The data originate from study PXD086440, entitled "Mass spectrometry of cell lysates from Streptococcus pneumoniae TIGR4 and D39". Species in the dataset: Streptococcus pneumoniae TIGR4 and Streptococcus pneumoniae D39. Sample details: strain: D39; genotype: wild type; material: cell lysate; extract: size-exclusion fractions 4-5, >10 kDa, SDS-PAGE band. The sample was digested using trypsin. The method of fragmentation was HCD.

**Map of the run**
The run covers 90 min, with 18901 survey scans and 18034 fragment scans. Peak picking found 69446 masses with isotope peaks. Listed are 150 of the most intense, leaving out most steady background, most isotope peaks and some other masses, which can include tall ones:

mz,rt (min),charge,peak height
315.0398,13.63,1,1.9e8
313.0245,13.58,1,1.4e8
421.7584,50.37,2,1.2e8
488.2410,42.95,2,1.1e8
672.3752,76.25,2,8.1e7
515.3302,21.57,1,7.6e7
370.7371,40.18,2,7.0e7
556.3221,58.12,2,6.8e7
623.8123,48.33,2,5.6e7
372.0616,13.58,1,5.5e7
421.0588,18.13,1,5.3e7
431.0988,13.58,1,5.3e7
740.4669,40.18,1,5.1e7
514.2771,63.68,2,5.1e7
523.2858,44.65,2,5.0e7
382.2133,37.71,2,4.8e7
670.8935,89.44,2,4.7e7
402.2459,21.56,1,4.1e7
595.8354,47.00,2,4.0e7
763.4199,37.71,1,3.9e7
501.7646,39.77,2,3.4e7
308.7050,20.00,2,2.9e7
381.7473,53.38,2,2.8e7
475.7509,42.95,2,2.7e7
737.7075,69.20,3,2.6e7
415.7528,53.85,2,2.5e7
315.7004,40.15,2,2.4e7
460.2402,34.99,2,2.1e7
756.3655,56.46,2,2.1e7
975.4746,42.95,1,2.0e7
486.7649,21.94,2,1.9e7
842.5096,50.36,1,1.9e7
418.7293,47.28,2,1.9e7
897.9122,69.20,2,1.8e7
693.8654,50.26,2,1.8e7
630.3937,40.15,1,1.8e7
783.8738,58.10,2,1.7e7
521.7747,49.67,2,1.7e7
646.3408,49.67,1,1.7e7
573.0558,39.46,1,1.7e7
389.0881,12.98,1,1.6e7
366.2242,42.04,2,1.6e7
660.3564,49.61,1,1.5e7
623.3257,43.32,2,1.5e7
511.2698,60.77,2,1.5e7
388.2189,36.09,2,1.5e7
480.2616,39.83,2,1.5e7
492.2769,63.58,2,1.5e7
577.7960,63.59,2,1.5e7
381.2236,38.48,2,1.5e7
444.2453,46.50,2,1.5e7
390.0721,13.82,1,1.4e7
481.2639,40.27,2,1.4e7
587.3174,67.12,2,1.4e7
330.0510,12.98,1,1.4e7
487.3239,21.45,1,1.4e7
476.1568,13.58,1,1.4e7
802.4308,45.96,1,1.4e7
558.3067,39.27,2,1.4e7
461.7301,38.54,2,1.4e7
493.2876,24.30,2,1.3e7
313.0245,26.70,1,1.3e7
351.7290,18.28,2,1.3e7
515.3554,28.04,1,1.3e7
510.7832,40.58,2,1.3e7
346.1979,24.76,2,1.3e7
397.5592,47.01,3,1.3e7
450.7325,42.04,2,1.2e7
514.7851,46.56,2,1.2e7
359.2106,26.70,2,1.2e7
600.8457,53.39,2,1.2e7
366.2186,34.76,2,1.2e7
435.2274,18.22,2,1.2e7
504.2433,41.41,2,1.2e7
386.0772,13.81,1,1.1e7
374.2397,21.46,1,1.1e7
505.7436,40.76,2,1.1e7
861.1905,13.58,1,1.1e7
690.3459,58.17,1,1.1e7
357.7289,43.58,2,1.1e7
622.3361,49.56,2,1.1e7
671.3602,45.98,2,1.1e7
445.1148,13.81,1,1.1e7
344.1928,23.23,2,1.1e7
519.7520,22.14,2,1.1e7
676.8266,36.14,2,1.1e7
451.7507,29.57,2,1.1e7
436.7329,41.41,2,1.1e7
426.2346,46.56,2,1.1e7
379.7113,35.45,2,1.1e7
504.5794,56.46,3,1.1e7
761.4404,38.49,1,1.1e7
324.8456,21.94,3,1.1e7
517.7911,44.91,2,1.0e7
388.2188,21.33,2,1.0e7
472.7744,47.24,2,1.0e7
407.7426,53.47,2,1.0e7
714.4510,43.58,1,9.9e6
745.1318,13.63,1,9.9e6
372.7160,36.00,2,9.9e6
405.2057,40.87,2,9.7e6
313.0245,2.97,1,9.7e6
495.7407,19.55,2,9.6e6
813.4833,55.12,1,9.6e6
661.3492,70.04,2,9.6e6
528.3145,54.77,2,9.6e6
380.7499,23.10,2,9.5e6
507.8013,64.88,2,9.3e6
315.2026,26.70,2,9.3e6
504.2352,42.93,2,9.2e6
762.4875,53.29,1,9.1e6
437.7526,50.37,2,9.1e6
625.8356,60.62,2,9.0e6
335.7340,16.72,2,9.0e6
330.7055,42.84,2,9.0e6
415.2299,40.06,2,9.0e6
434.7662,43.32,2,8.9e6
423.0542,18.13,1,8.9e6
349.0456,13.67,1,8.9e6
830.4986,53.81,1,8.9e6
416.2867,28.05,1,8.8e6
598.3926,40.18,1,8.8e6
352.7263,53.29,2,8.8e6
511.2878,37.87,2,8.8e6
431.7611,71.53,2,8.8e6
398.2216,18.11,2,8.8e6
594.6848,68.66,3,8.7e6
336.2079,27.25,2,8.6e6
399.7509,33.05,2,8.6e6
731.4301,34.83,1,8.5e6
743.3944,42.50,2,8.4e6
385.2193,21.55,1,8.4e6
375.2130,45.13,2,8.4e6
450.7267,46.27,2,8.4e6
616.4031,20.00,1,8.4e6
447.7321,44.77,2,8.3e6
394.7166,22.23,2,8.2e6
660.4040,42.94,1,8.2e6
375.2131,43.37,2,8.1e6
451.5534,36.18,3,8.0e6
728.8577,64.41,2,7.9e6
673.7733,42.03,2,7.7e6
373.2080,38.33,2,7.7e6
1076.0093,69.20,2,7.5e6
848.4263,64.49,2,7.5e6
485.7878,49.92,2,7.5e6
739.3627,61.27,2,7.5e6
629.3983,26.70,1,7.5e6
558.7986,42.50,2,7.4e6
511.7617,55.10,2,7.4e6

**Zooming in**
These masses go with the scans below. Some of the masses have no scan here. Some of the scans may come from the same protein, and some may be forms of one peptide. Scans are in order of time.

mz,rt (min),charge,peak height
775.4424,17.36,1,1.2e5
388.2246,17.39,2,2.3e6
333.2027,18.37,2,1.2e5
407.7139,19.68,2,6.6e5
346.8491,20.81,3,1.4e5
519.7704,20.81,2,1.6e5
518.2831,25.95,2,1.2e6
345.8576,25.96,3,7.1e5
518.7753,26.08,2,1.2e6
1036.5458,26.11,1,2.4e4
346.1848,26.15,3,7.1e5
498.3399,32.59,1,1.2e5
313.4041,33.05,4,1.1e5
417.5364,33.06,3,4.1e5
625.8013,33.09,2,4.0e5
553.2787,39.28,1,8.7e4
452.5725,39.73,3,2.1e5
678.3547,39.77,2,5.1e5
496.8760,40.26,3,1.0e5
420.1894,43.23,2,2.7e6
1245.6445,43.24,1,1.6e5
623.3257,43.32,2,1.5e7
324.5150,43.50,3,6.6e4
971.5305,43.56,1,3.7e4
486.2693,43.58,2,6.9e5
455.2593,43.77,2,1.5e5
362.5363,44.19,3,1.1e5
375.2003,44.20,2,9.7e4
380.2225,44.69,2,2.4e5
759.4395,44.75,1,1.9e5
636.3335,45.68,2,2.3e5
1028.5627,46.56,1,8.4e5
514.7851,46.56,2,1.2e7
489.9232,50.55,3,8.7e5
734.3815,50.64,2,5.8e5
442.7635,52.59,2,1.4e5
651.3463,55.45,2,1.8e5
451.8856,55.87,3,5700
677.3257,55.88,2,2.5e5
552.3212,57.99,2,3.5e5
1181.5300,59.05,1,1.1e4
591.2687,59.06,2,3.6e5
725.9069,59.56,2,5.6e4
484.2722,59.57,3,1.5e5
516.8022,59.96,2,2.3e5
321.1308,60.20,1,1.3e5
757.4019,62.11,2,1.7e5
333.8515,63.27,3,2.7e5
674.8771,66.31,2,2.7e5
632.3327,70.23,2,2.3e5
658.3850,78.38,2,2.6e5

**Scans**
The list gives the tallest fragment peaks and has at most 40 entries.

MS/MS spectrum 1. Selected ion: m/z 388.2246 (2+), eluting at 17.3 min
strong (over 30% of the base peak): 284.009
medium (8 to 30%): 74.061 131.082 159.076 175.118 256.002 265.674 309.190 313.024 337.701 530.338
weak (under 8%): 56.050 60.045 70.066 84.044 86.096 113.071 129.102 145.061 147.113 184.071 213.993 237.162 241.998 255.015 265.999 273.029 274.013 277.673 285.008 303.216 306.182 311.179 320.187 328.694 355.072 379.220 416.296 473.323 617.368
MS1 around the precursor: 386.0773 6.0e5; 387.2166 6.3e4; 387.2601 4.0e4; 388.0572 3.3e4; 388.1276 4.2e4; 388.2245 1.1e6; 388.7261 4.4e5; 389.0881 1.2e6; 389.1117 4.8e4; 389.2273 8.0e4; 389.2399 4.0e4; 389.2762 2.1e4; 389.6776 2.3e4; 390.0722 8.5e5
Match: TGSGGLKR
Posterior probability: 99%
Source protein: Large ribosomal subunit protein bL35 (rpmI, Q04KW8)
Ion assignments:
immonium S	60.045
a1	74.061
immonium L/I	86.096
a2	131.082
b2	159.076
y1	175.118
y4++	237.162
y5++	265.674
y2	303.216
y6++	309.190
y7-H2O++	328.694
y7++	337.701
parent-H2O++	379.220
y3	416.296
y4	473.323
y5	530.338
y6	617.368

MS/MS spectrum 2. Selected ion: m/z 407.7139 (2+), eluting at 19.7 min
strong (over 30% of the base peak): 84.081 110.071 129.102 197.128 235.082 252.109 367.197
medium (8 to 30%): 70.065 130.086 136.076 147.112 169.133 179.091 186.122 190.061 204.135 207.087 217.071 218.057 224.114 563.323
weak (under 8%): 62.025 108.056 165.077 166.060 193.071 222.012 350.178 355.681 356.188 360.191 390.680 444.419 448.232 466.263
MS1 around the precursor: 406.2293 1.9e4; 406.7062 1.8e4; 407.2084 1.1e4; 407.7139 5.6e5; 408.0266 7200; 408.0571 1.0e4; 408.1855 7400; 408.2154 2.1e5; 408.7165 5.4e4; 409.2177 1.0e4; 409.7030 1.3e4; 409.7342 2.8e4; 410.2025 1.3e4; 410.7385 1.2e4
Match: NHPVYGK
Posterior probability: 99%
Source protein: Small ribosomal subunit protein uS17 (rpsQ, Q04MM7)
Ion assignments:
immonium P	70.065
immonium K-NH3	84.081
immonium H	110.071
y1-H2O	129.102
y1-NH3	130.086
immonium Y	136.076
y1	147.112
PV-CO internal	169.133
y2-H2O	186.122
PV internal	197.128
y2	204.135
a2	224.114
b2-NH3	235.082
b2	252.109
PVY internal	360.191
y3	367.197
b4	448.232
y4	466.263
y5	563.323

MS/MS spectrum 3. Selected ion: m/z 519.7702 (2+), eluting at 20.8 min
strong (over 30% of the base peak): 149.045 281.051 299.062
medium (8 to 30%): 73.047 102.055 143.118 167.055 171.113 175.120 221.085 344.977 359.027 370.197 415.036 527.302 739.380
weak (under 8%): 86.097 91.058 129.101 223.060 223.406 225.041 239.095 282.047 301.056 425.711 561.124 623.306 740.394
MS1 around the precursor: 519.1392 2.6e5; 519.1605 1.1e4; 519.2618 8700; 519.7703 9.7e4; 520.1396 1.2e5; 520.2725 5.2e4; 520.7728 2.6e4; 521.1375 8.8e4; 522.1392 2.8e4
Match: GLEPDSHKR
Posterior probability: 95%
Source protein: Glycerol-3-phosphate dehydrogenase [NAD(P)+] (gpsA, Q04I82)
Ion assignments:
immonium L/I	86.097
immonium E	102.055
a2	143.118
b2	171.113
y1	175.120
y6++	370.197
y7-H2O++	425.711
y4	527.302
y6	739.380

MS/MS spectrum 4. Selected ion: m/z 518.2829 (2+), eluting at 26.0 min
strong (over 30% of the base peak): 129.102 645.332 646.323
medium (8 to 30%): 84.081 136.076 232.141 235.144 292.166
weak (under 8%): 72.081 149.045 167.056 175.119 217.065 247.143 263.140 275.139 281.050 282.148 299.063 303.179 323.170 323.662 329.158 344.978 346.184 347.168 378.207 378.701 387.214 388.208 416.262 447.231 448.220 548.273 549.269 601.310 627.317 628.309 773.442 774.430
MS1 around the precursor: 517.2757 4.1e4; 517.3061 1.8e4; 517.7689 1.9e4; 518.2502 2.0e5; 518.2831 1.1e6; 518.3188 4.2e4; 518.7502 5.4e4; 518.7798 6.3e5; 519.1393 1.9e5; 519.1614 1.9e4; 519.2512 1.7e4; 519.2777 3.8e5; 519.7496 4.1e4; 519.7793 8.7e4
Match: VYKPTTNGR
Posterior probability: 99%
Source protein: Large ribosomal subunit protein uL2 (rplB, Q04MN3)
Ion assignments:
immonium V	72.081
immonium K-NH3	84.081
immonium Y	136.076
y1	175.119
y2	232.141
a2	235.144
b2	263.140
YK internal	292.166
y6++	323.170
y3-NH3	329.158
y3	346.184
y7-H2O++	378.207
y7-NH3++	378.701
y7++	387.214
y4	447.231
y5	548.273
y6-H2O	627.317
y6-NH3	628.309
y6	645.332

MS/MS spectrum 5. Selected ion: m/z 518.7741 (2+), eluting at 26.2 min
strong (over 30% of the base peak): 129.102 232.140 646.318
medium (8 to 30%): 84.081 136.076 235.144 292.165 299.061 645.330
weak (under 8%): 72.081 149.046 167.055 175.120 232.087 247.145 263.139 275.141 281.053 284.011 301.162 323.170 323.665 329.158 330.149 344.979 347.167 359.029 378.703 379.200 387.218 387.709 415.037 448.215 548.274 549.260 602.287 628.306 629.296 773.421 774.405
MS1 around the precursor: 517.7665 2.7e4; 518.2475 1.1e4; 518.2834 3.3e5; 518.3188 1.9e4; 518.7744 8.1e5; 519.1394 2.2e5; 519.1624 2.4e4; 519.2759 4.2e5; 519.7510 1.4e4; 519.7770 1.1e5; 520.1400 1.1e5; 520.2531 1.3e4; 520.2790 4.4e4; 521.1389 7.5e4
Relative to scan 4, the neutral mass is about 0.98 Da heavier. Recurring here: scan 4's b2, y1 and y2. Shifted by that mass, divided by the ion's charge: scan 4's y3 to 347.167, y4 to 448.215, y5 to 549.260, y6 to 646.318, y6++ to 323.665.
Match: VYKPTTN(+0.98)GR
Posterior probability: 99%
Source protein: Large ribosomal subunit protein uL2 (rplB, Q04MN3)
Ion assignments:
immonium V	72.081
immonium K-NH3	84.081
immonium Y	136.076
y1	175.120
y2	232.140
a2	235.144
b2	263.139
YK internal	292.165
y6++	323.665
y3-H2O	329.158
y3	347.167
y7-H2O++	378.703
y7-NH3++	379.200
y7++	387.709
y4	448.215
y5	549.260
y6-H2O	628.306
y6-NH3	629.296
y6	646.318
y7	774.405

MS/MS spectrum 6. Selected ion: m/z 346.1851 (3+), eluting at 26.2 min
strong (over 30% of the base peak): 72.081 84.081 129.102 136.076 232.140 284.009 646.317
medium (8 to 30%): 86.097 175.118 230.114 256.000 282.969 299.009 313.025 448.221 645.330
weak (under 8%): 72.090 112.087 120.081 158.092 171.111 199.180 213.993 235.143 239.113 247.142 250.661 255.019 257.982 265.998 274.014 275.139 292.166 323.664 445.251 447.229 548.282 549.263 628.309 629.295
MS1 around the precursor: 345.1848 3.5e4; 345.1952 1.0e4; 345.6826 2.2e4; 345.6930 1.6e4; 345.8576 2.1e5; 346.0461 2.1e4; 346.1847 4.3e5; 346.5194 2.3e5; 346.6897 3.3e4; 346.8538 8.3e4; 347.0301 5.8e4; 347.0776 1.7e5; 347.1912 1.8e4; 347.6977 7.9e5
The same neutral mass as scan 5, in a different charge state and at about the same time. Recurring here: scan 5's y1, y2, y4, y5, y6 and y6++.
Match: VYKPTTN(+0.98)GR
Posterior probability: 98%
Source protein: Large ribosomal subunit protein uL2 (rplB, Q04MN3)
Ion assignments:
immonium V	72.081
immonium K-NH3	84.081
immonium R-NH3	112.087
immonium Y	136.076
y1-NH3	158.092
y1	175.118
y2	232.140
a2	235.143
y5++	275.139
y6++	323.664
y4	448.221
y5	549.263
y6-H2O	628.309
y6-NH3	629.295
y6	646.317

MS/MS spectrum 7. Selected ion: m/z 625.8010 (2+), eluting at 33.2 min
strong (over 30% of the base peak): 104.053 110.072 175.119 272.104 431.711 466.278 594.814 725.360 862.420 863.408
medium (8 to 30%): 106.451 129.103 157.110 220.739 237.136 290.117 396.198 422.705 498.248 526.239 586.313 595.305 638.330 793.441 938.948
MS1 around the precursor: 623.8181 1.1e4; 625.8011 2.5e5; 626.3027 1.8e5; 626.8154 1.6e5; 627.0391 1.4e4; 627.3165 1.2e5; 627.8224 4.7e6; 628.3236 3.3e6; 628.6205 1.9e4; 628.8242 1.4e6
Match: ASMVHSGDYKR
Posterior probability: 99%
Source protein: Large ribosomal subunit protein bL35 (rpmI, Q04KW8)
Ion assignments:
immonium M	104.053
immonium H	110.072
y1-H2O	157.110
y1	175.119
VH internal	237.136
b3-H2O	272.104
b3	290.117
y7-H2O++	422.705
y7++	431.711
y3	466.278
a5	498.248
b5	526.239
y5	638.330
y6	725.360
y7	862.420

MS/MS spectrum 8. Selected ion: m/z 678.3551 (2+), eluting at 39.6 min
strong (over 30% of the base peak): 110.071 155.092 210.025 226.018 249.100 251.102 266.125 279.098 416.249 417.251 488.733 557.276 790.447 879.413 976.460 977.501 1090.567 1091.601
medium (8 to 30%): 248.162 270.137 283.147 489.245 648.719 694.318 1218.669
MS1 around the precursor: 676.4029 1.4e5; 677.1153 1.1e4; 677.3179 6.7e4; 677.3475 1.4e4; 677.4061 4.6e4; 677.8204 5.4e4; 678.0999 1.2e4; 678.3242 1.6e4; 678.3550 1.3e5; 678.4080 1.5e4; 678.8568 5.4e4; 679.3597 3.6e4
Match: HQTQASSTVALGR
Posterior probability: 60%
Next best: another sequence or form - 40%
Source protein: 33 kDa chaperonin (hslO, Q04HY8), if the peptide is right
Ion assignments:
immonium H	110.071
b2-NH3	249.100
b2	266.125
y8	790.447
y11	1090.567

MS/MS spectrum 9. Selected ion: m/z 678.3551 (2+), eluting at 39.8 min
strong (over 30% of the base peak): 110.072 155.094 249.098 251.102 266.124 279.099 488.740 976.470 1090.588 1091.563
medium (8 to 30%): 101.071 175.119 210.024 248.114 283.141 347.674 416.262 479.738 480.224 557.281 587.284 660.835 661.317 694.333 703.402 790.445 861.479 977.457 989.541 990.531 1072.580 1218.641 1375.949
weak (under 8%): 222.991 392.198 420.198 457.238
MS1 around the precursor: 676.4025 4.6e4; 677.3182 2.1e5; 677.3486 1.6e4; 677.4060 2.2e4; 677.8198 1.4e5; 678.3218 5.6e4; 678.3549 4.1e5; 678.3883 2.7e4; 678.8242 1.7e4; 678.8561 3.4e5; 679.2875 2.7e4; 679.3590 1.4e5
Match: HQTQASSTVALGR
Posterior probability: 99%
Source protein: 33 kDa chaperonin (hslO, Q04HY8)
Ion assignments:
immonium Q	101.071
immonium H	110.072
y1	175.119
b2-H2O	248.114
b2-NH3	249.098
b2	266.124
y4	416.262
y8	790.445
y9	861.479
y10	989.541
y11-H2O	1072.580
y11	1090.588
y12	1218.641

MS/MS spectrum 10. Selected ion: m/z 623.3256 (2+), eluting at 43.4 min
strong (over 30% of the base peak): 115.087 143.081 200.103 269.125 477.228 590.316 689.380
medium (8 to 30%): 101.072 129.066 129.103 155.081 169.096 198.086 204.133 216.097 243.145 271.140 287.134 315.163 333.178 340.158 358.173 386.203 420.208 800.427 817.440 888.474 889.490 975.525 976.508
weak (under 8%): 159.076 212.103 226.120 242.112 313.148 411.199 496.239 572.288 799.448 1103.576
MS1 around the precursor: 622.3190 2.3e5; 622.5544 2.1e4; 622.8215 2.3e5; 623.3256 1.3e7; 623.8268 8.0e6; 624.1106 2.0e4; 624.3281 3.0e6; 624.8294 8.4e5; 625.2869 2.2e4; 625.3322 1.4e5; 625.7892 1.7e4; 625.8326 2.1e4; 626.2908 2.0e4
Match: AAGASAQVLGSEGK
Posterior probability: 99%
Source protein: Large ribosomal subunit protein uL2 (rplB, Q04MN3)
Ion assignments:
immonium Q	101.072
a2	115.087
AG internal	129.066
y1-H2O	129.103
b2	143.081
AS internal	159.076
GAS-H2O internal	198.086
b3	200.103
y2	204.133
GAS internal	216.097
a4	243.145
SAQ-H2O internal	269.125
b4	271.140
SAQ internal	287.134
y3-H2O	315.163
y3	333.178
b5-H2O	340.158
b5	358.173
SAQV internal	386.203
b6-H2O	411.199
y4	420.208
y5	477.228
y6	590.316
y7	689.380
y8-NH3	800.427
y8	817.440
y9	888.474
y10	975.525
y12	1103.576

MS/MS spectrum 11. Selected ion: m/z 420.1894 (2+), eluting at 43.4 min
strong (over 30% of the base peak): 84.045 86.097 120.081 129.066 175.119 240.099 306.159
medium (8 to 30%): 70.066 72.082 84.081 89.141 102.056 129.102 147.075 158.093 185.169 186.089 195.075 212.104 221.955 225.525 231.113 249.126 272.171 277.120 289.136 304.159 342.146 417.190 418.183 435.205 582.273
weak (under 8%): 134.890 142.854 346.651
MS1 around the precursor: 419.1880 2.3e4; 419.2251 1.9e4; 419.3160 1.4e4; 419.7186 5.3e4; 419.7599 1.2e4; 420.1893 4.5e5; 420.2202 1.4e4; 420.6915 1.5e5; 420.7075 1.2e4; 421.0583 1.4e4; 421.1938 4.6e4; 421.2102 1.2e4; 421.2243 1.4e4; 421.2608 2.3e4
Match: no confident match

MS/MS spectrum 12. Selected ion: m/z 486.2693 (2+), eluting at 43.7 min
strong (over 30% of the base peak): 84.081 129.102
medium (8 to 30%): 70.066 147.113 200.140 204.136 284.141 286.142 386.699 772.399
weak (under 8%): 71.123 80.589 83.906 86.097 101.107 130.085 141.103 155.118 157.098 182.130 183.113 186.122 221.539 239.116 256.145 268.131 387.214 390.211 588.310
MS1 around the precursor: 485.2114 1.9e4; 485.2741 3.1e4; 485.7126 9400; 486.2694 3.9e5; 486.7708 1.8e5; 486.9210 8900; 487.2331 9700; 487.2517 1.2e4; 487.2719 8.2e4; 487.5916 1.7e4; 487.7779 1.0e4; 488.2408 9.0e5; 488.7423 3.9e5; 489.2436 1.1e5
Match: KAPSTPWGK
Posterior probability: 99%
Source protein: Large ribosomal subunit protein uL2 (rplB, Q04MN3)
Ion assignments:
immonium P	70.066
immonium K-NH3	84.081
a1	101.107
y1-H2O	129.102
y1-NH3	130.085
y1	147.113
b2-H2O	182.130
b2-NH3	183.113
y2-H2O	186.122
b2	200.140
y2	204.136
y5-NH3++	286.142
y7++	386.699
y3	390.211
y5	588.310
y7	772.399

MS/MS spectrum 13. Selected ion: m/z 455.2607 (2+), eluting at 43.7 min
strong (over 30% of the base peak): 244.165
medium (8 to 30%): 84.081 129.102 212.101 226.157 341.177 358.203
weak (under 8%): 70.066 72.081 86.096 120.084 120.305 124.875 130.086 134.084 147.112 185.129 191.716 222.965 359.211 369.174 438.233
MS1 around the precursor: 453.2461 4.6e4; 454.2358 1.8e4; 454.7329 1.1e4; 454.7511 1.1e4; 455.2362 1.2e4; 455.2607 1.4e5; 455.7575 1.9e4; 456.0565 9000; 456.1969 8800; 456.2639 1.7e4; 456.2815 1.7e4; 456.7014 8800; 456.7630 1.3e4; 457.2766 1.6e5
Match: unknown

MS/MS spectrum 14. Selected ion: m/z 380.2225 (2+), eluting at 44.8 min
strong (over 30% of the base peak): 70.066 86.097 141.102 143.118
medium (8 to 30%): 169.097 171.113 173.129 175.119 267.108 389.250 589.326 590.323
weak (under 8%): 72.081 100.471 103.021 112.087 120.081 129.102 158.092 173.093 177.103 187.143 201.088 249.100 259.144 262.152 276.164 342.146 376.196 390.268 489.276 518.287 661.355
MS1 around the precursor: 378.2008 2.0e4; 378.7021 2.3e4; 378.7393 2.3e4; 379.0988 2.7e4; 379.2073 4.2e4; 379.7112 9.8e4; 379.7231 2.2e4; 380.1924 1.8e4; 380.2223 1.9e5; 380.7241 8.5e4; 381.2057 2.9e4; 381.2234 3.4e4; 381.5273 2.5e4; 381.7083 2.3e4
Match: GLAEITR
Posterior probability: 99%
Source protein: Glycerol-3-phosphate dehydrogenase [NAD(P)+] (gpsA, Q04I82)
Ion assignments:
immonium L/I	86.097
immonium R-NH3	112.087
a2	143.118
y1-NH3	158.092
b2	171.113
y1	175.119
y2-NH3	259.144
y2	276.164
y3	389.250
y4	518.287
y5	589.326

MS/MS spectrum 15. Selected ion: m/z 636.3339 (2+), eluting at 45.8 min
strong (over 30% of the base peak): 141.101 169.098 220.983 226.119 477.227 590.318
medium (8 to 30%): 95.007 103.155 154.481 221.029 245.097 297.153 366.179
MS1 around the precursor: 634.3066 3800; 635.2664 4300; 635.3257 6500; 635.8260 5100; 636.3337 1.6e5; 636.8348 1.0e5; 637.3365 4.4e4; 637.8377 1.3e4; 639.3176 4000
Match: (+26.02)-AAGASAQVLGSEGK
Posterior probability: 40%
Next best: another sequence or form - 60%
Source protein: Large ribosomal subunit protein uL2 (rplB, Q04MN3), if the peptide is right
Ion assignments:
a2	141.101
b2	169.098
b3	226.119
b4	297.153
b5-H2O	366.179
y5	477.227
y6	590.318

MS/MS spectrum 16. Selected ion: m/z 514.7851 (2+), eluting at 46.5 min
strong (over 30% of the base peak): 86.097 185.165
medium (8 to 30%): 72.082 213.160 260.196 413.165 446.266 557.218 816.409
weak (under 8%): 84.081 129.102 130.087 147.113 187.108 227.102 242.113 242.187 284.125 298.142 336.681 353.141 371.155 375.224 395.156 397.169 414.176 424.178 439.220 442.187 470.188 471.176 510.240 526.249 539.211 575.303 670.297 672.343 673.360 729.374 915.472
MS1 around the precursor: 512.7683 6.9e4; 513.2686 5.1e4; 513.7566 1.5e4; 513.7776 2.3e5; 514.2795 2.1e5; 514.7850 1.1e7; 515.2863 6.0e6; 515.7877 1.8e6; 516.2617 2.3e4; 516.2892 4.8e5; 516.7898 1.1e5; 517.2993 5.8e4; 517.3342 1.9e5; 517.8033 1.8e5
Match: IVSGPEADIK
Posterior probability: 99%
Source protein: Large ribosomal subunit protein uL2 (rplB, Q04MN3)
Ion assignments:
immonium V	72.082
immonium K-NH3	84.081
immonium L/I	86.097
y1-H2O	129.102
y1-NH3	130.087
y1	147.113
a2	185.165
VS internal	187.108
b2	213.160
PE internal	227.102
SGP internal	242.113
y2-H2O	242.187
y2	260.196
GPE internal	284.125
PEA internal	298.142
y6++	336.681
SGPE internal	371.155
y3	375.224
PEAD internal	413.165
y4	446.266
PEADI internal	526.249
y5	575.303
y7	729.374
y8	816.409
y9	915.472

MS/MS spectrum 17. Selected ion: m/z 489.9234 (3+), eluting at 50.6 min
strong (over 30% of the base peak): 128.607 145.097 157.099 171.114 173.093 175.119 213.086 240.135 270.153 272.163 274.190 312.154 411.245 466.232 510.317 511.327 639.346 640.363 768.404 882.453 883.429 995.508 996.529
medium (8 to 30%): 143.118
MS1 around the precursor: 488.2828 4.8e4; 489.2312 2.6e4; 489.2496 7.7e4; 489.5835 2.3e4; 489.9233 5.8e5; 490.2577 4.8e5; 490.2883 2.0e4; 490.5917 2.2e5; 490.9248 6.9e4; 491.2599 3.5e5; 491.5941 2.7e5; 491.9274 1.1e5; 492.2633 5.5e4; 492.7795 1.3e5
Match: VGTAGSLNEEVHVR
Posterior probability: 99%
Source protein: Purine nucleoside phosphorylase DeoD-type (deoD, Q04L76)
Ion assignments:
TA-CO internal	145.097
b2	157.099
TA internal	173.093
y1	175.119
b3-H2O	240.135
y2	274.190
y3	411.245
y4	510.317
y5	639.346
y6	768.404
y7	882.453
y8	995.508

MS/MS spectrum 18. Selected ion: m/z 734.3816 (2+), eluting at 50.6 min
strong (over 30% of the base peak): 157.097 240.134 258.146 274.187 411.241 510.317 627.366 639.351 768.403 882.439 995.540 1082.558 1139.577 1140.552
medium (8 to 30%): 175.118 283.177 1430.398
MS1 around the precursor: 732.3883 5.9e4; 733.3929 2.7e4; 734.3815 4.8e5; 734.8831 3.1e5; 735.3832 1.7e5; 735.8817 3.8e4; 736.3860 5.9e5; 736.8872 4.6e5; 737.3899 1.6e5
The same neutral mass as scan 17, in a different charge state and at about the same time. The peaks in common include scan 17's b2, y1, y2, y3, y4, y5, y6 and y7.
Match: VGTAGSLNEEVHVR
Posterior probability: 99%
Source protein: Purine nucleoside phosphorylase DeoD-type (deoD, Q04L76)
Ion assignments:
b2	157.097
y1	175.118
b3-H2O	240.134
b3	258.146
y2	274.187
y3	411.241
y4	510.317
y5	639.351
y6	768.403
y7	882.439
y8	995.540
y9	1082.558
y10	1139.577

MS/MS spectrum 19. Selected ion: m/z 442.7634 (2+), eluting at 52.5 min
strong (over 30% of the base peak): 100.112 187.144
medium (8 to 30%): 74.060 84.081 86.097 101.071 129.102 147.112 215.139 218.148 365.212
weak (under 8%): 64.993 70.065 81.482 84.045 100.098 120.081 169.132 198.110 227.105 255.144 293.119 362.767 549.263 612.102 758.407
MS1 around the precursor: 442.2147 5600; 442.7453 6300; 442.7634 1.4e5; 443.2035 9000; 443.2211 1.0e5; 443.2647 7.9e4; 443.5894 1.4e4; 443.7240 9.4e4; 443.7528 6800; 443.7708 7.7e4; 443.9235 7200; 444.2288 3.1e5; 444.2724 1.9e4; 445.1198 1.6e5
Match: none found

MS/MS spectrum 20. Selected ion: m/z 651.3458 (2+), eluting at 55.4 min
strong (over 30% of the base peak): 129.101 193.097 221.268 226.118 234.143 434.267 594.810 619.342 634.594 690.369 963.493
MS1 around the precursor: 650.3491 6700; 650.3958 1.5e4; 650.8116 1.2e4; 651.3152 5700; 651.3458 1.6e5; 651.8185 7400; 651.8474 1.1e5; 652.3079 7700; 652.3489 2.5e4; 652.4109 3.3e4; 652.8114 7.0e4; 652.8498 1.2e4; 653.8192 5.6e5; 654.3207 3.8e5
Match: IPQSWAGQSLSK
Posterior probability: 99%
Source protein: Potassium uptake protein, Trk family protein (SPD_0077, A0A0H2ZNB5)
Ion assignments:
y1-H2O	129.101
PQ internal	226.118
y2	234.143
y4	434.267
y11++	594.810
y6	619.342
y7	690.369
y9	963.493

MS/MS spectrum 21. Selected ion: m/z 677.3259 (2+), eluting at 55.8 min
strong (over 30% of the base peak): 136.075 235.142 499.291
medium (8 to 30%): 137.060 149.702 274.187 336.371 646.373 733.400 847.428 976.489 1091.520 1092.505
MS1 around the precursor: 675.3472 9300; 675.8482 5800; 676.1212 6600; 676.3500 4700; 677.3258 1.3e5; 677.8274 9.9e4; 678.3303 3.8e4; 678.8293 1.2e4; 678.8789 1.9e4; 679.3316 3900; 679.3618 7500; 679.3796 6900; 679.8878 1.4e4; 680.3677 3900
Match: VYDENSFPQVR
Posterior probability: 99%
Source protein: Glucokinase (gki, A0A0H2ZPW6)
Ion assignments:
immonium Y	136.075
a2	235.142
y2	274.187
y4	499.291
y5	646.373
y6	733.400
y7	847.428
y8	976.489
y9	1091.520

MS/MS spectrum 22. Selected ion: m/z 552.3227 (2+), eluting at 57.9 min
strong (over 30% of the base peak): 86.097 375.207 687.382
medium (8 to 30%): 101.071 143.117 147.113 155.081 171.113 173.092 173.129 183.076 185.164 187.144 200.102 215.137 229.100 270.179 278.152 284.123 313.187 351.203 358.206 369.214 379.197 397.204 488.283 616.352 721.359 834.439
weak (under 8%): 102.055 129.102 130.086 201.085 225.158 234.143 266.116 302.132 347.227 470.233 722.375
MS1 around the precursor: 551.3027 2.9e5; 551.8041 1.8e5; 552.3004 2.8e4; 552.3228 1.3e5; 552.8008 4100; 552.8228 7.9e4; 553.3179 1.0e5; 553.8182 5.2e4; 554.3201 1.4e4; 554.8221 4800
Match: not identified

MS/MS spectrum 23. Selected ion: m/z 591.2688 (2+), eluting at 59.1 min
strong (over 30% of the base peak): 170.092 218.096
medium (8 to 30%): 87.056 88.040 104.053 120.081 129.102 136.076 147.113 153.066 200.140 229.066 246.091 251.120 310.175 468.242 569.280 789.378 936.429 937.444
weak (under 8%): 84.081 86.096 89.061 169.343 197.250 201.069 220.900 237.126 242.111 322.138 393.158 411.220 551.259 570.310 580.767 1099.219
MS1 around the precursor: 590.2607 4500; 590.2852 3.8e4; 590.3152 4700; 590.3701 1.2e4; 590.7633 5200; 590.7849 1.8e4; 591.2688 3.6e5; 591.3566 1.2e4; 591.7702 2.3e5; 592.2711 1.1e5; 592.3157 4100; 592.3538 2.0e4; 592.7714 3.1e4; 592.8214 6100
Match: NMFGYTGTYK
Posterior probability: 99%
Source protein: Purine nucleoside phosphorylase DeoD-type (deoD, Q04L76)
Ion assignments:
immonium K-NH3	84.081
a1	87.056
immonium M	104.053
immonium F	120.081
y1-H2O	129.102
immonium Y	136.076
y1	147.113
a2	218.096
b2-NH3	229.066
b2	246.091
y2	310.175
GYT internal	322.138
b3	393.158
y3	411.220
y4	468.242
y7	789.378
y8	936.429

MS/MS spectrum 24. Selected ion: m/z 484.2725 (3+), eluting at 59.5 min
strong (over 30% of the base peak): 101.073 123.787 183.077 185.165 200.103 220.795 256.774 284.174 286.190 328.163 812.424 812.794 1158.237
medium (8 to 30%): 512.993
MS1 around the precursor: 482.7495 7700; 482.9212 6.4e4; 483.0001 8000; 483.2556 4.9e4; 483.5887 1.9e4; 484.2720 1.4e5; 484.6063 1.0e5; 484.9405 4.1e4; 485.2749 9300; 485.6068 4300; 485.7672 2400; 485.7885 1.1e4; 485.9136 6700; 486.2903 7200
Match: LVAQQVAQTLDHK
Posterior probability: 90%
Source protein: Glycerol-3-phosphate dehydrogenase [NAD(P)+] (gpsA, Q04I82)
Ion assignments:
a2	185.165
y3++	200.103
y2	284.174
AQQ internal	328.163
y7	812.424

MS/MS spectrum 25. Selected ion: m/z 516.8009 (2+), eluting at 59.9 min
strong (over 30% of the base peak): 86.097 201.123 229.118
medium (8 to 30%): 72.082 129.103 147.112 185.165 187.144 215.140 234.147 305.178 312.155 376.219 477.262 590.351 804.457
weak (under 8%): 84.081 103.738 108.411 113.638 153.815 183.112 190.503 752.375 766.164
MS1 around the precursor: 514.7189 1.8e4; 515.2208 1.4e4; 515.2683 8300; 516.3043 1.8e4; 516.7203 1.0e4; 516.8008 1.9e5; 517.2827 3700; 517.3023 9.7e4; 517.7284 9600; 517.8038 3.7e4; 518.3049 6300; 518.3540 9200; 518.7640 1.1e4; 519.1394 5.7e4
Match: DLTLITAASK
Posterior probability: 75%
Next best: DITLITAASK - 20%
Leucine and isoleucine cannot be told apart here.
Source protein: Glycerol-3-phosphate dehydrogenase [NAD(P)+] (gpsA, Q04I82)
Ion assignments for the first candidate:
immonium K-NH3	84.081
immonium L/I	86.097
y1-H2O	129.103
y1	147.112
LT-CO internal	187.144
a2	201.123
LT internal	215.140
b2	229.118
y2	234.147
y3	305.178
b3-H2O	312.155
y4	376.219
y5	477.262
y6	590.351

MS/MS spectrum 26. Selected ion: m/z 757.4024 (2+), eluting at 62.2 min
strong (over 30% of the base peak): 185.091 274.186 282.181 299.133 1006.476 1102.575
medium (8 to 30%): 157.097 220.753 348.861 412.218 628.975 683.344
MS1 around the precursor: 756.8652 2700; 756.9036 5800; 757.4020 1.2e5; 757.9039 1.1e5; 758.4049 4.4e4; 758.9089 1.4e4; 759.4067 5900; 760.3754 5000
Match: unidentified

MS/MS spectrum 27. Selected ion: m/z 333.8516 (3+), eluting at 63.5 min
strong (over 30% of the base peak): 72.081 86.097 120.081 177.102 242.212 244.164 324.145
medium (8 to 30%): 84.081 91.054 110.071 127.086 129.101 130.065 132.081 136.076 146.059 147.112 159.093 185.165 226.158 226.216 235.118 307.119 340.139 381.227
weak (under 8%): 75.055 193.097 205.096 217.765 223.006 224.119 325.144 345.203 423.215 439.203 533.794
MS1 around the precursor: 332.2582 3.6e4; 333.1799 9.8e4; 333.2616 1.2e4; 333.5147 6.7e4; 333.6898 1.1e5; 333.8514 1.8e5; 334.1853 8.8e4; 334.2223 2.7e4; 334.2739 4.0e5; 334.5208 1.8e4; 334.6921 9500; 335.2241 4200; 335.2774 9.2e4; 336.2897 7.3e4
Match: unassigned

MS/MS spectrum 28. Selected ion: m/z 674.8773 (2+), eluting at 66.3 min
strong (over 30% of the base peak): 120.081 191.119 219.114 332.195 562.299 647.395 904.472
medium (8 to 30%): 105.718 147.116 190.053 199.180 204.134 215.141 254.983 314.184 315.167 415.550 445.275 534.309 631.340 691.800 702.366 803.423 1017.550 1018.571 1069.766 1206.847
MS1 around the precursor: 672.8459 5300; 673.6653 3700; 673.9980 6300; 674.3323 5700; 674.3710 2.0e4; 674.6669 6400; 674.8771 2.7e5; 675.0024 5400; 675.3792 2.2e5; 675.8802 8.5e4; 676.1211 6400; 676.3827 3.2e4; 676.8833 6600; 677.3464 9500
Match: FAILTTAGEIQGK
Posterior probability: 99%
Source protein: Glucokinase (gki, A0A0H2ZPW6)
Ion assignments:
immonium F	120.081
a2	191.119
y2	204.134
b2	219.114
b3-H2O	314.184
y3-NH3	315.167
b3	332.195
b4	445.275
y6	631.340
y7	702.366
y8	803.423
b9	904.472
b10	1017.550

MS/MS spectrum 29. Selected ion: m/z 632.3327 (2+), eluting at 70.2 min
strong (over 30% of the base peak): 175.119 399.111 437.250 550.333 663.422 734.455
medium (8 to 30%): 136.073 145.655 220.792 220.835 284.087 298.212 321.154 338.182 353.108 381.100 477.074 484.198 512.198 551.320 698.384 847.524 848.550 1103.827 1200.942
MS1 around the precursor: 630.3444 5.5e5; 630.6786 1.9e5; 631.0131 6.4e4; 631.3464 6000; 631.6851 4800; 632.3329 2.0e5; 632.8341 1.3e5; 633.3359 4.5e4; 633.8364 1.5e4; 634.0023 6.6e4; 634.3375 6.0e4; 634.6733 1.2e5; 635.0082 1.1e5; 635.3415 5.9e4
Match: EGDDLALIVYR
Posterior probability: 99%
Source protein: Glucokinase (gki, A0A0H2ZPW6)
Ion assignments:
immonium Y	136.073
y1	175.119
b3-H2O	284.087
LAL internal	298.212
y2-NH3	321.154
y2	338.182
b4-H2O	399.111
y3	437.250
b5-H2O	512.198
y4	550.333
y5	663.422
y6	734.455

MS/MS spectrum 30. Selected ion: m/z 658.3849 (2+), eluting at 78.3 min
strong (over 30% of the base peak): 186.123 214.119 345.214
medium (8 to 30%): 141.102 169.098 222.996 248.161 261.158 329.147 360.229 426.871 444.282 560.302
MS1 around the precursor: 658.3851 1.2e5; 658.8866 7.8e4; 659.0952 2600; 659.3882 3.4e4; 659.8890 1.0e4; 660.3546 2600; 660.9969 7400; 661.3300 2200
Match: NVDAILFVVPTK
Posterior probability: 90%
Source protein: Glycerol-3-phosphate dehydrogenase [NAD(P)+] (gpsA, Q04I82)
Ion assignments:
a2	186.123
b2	214.119
y2	248.161
b3	329.147
y3	345.214
LFV internal	360.229
y4	444.282

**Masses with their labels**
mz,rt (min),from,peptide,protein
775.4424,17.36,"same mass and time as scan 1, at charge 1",TGSGGLKR,rpmI
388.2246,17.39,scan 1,TGSGGLKR,rpmI
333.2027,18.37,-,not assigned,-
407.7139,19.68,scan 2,NHPVYGK,rpsQ
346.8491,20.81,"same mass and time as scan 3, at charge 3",GLEPDSHKR,gpsA
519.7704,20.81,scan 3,GLEPDSHKR,gpsA
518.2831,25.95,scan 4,VYKPTTNGR,rplB
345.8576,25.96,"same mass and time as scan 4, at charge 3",VYKPTTNGR,rplB
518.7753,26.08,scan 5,VYKPTTN(+0.98)GR,rplB
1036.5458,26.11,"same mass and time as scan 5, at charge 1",VYKPTTN(+0.98)GR,rplB
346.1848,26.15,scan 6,VYKPTTN(+0.98)GR,rplB
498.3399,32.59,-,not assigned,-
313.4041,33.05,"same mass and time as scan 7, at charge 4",ASMVHSGDYKR,rpmI
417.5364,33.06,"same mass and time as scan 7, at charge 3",ASMVHSGDYKR,rpmI
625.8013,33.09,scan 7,ASMVHSGDYKR,rpmI
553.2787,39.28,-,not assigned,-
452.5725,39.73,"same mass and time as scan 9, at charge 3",HQTQASSTVALGR,hslO
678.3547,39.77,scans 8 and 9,HQTQASSTVALGR,hslO
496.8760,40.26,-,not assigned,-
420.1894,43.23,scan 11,not assigned,-
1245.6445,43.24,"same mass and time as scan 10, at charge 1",AAGASAQVLGSEGK,rplB
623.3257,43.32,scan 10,AAGASAQVLGSEGK,rplB
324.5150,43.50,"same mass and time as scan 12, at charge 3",KAPSTPWGK,rplB
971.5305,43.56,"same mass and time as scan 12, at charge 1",KAPSTPWGK,rplB
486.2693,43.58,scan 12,KAPSTPWGK,rplB
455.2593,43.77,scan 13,not assigned,-
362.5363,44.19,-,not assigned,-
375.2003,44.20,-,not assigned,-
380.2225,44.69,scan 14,GLAEITR,gpsA
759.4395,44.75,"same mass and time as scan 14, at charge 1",GLAEITR,gpsA
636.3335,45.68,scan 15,(+26.02)-AAGASAQVLGSEGK (only a guess),"rplB, if the peptide is right"
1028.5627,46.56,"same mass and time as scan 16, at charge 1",IVSGPEADIK,rplB
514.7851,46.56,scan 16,IVSGPEADIK,rplB
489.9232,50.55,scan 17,VGTAGSLNEEVHVR,deoD
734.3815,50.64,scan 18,VGTAGSLNEEVHVR,deoD
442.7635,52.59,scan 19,not assigned,-
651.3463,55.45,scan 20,IPQSWAGQSLSK,"Potassium uptake protein, Trk family protein (A0A0H2ZNB5)"
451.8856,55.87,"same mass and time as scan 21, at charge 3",VYDENSFPQVR,gki
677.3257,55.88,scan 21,VYDENSFPQVR,gki
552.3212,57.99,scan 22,not assigned,-
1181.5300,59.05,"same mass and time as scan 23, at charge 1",NMFGYTGTYK,deoD
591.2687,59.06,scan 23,NMFGYTGTYK,deoD
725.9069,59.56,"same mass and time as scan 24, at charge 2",LVAQQVAQTLDHK,gpsA
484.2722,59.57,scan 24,LVAQQVAQTLDHK,gpsA
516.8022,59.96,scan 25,DLTLITAASK (I or L uncertain),gpsA
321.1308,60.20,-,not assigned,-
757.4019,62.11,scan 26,not assigned,-
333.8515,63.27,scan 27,not assigned,-
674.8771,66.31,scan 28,FAILTTAGEIQGK,gki
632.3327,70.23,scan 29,EGDDLALIVYR,gki
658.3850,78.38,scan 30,NVDAILFVVPTK,gpsA

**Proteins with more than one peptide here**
- Scans 1 and 7: 2 peptides of Large ribosomal subunit protein bL35 (rpmI, Q04KW8). These scans cover residues 17-24 and 47-57 of its 66 residues.
- Scans 3, 14, 24, 25 and 30: 5 peptides of Glycerol-3-phosphate dehydrogenase [NAD(P)+] (gpsA, Q04I82). These scans cover residues 73-84, 88-100, 109-117, 150-159 and 221-227 of its 338 residues.
- Scans 4, 5, 6, 10, 12 and 16: 4 peptides of Large ribosomal subunit protein uL2 (rplB, Q04MN3). These scans cover residues 5-13, 116-125, 157-170 and 244-252 of its 277 residues. Scan 15 may belong here too.
- Scans 17, 18 and 23: 2 peptides of Purine nucleoside phosphorylase DeoD-type (deoD, Q04L76). These scans cover residues 44-53 and 88-101 of its 236 residues.
- Scans 21, 28 and 29: 3 peptides of Glucokinase (gki, A0A0H2ZPW6). These scans cover residues 17-29, 232-242 and 284-294 of its 319 residues.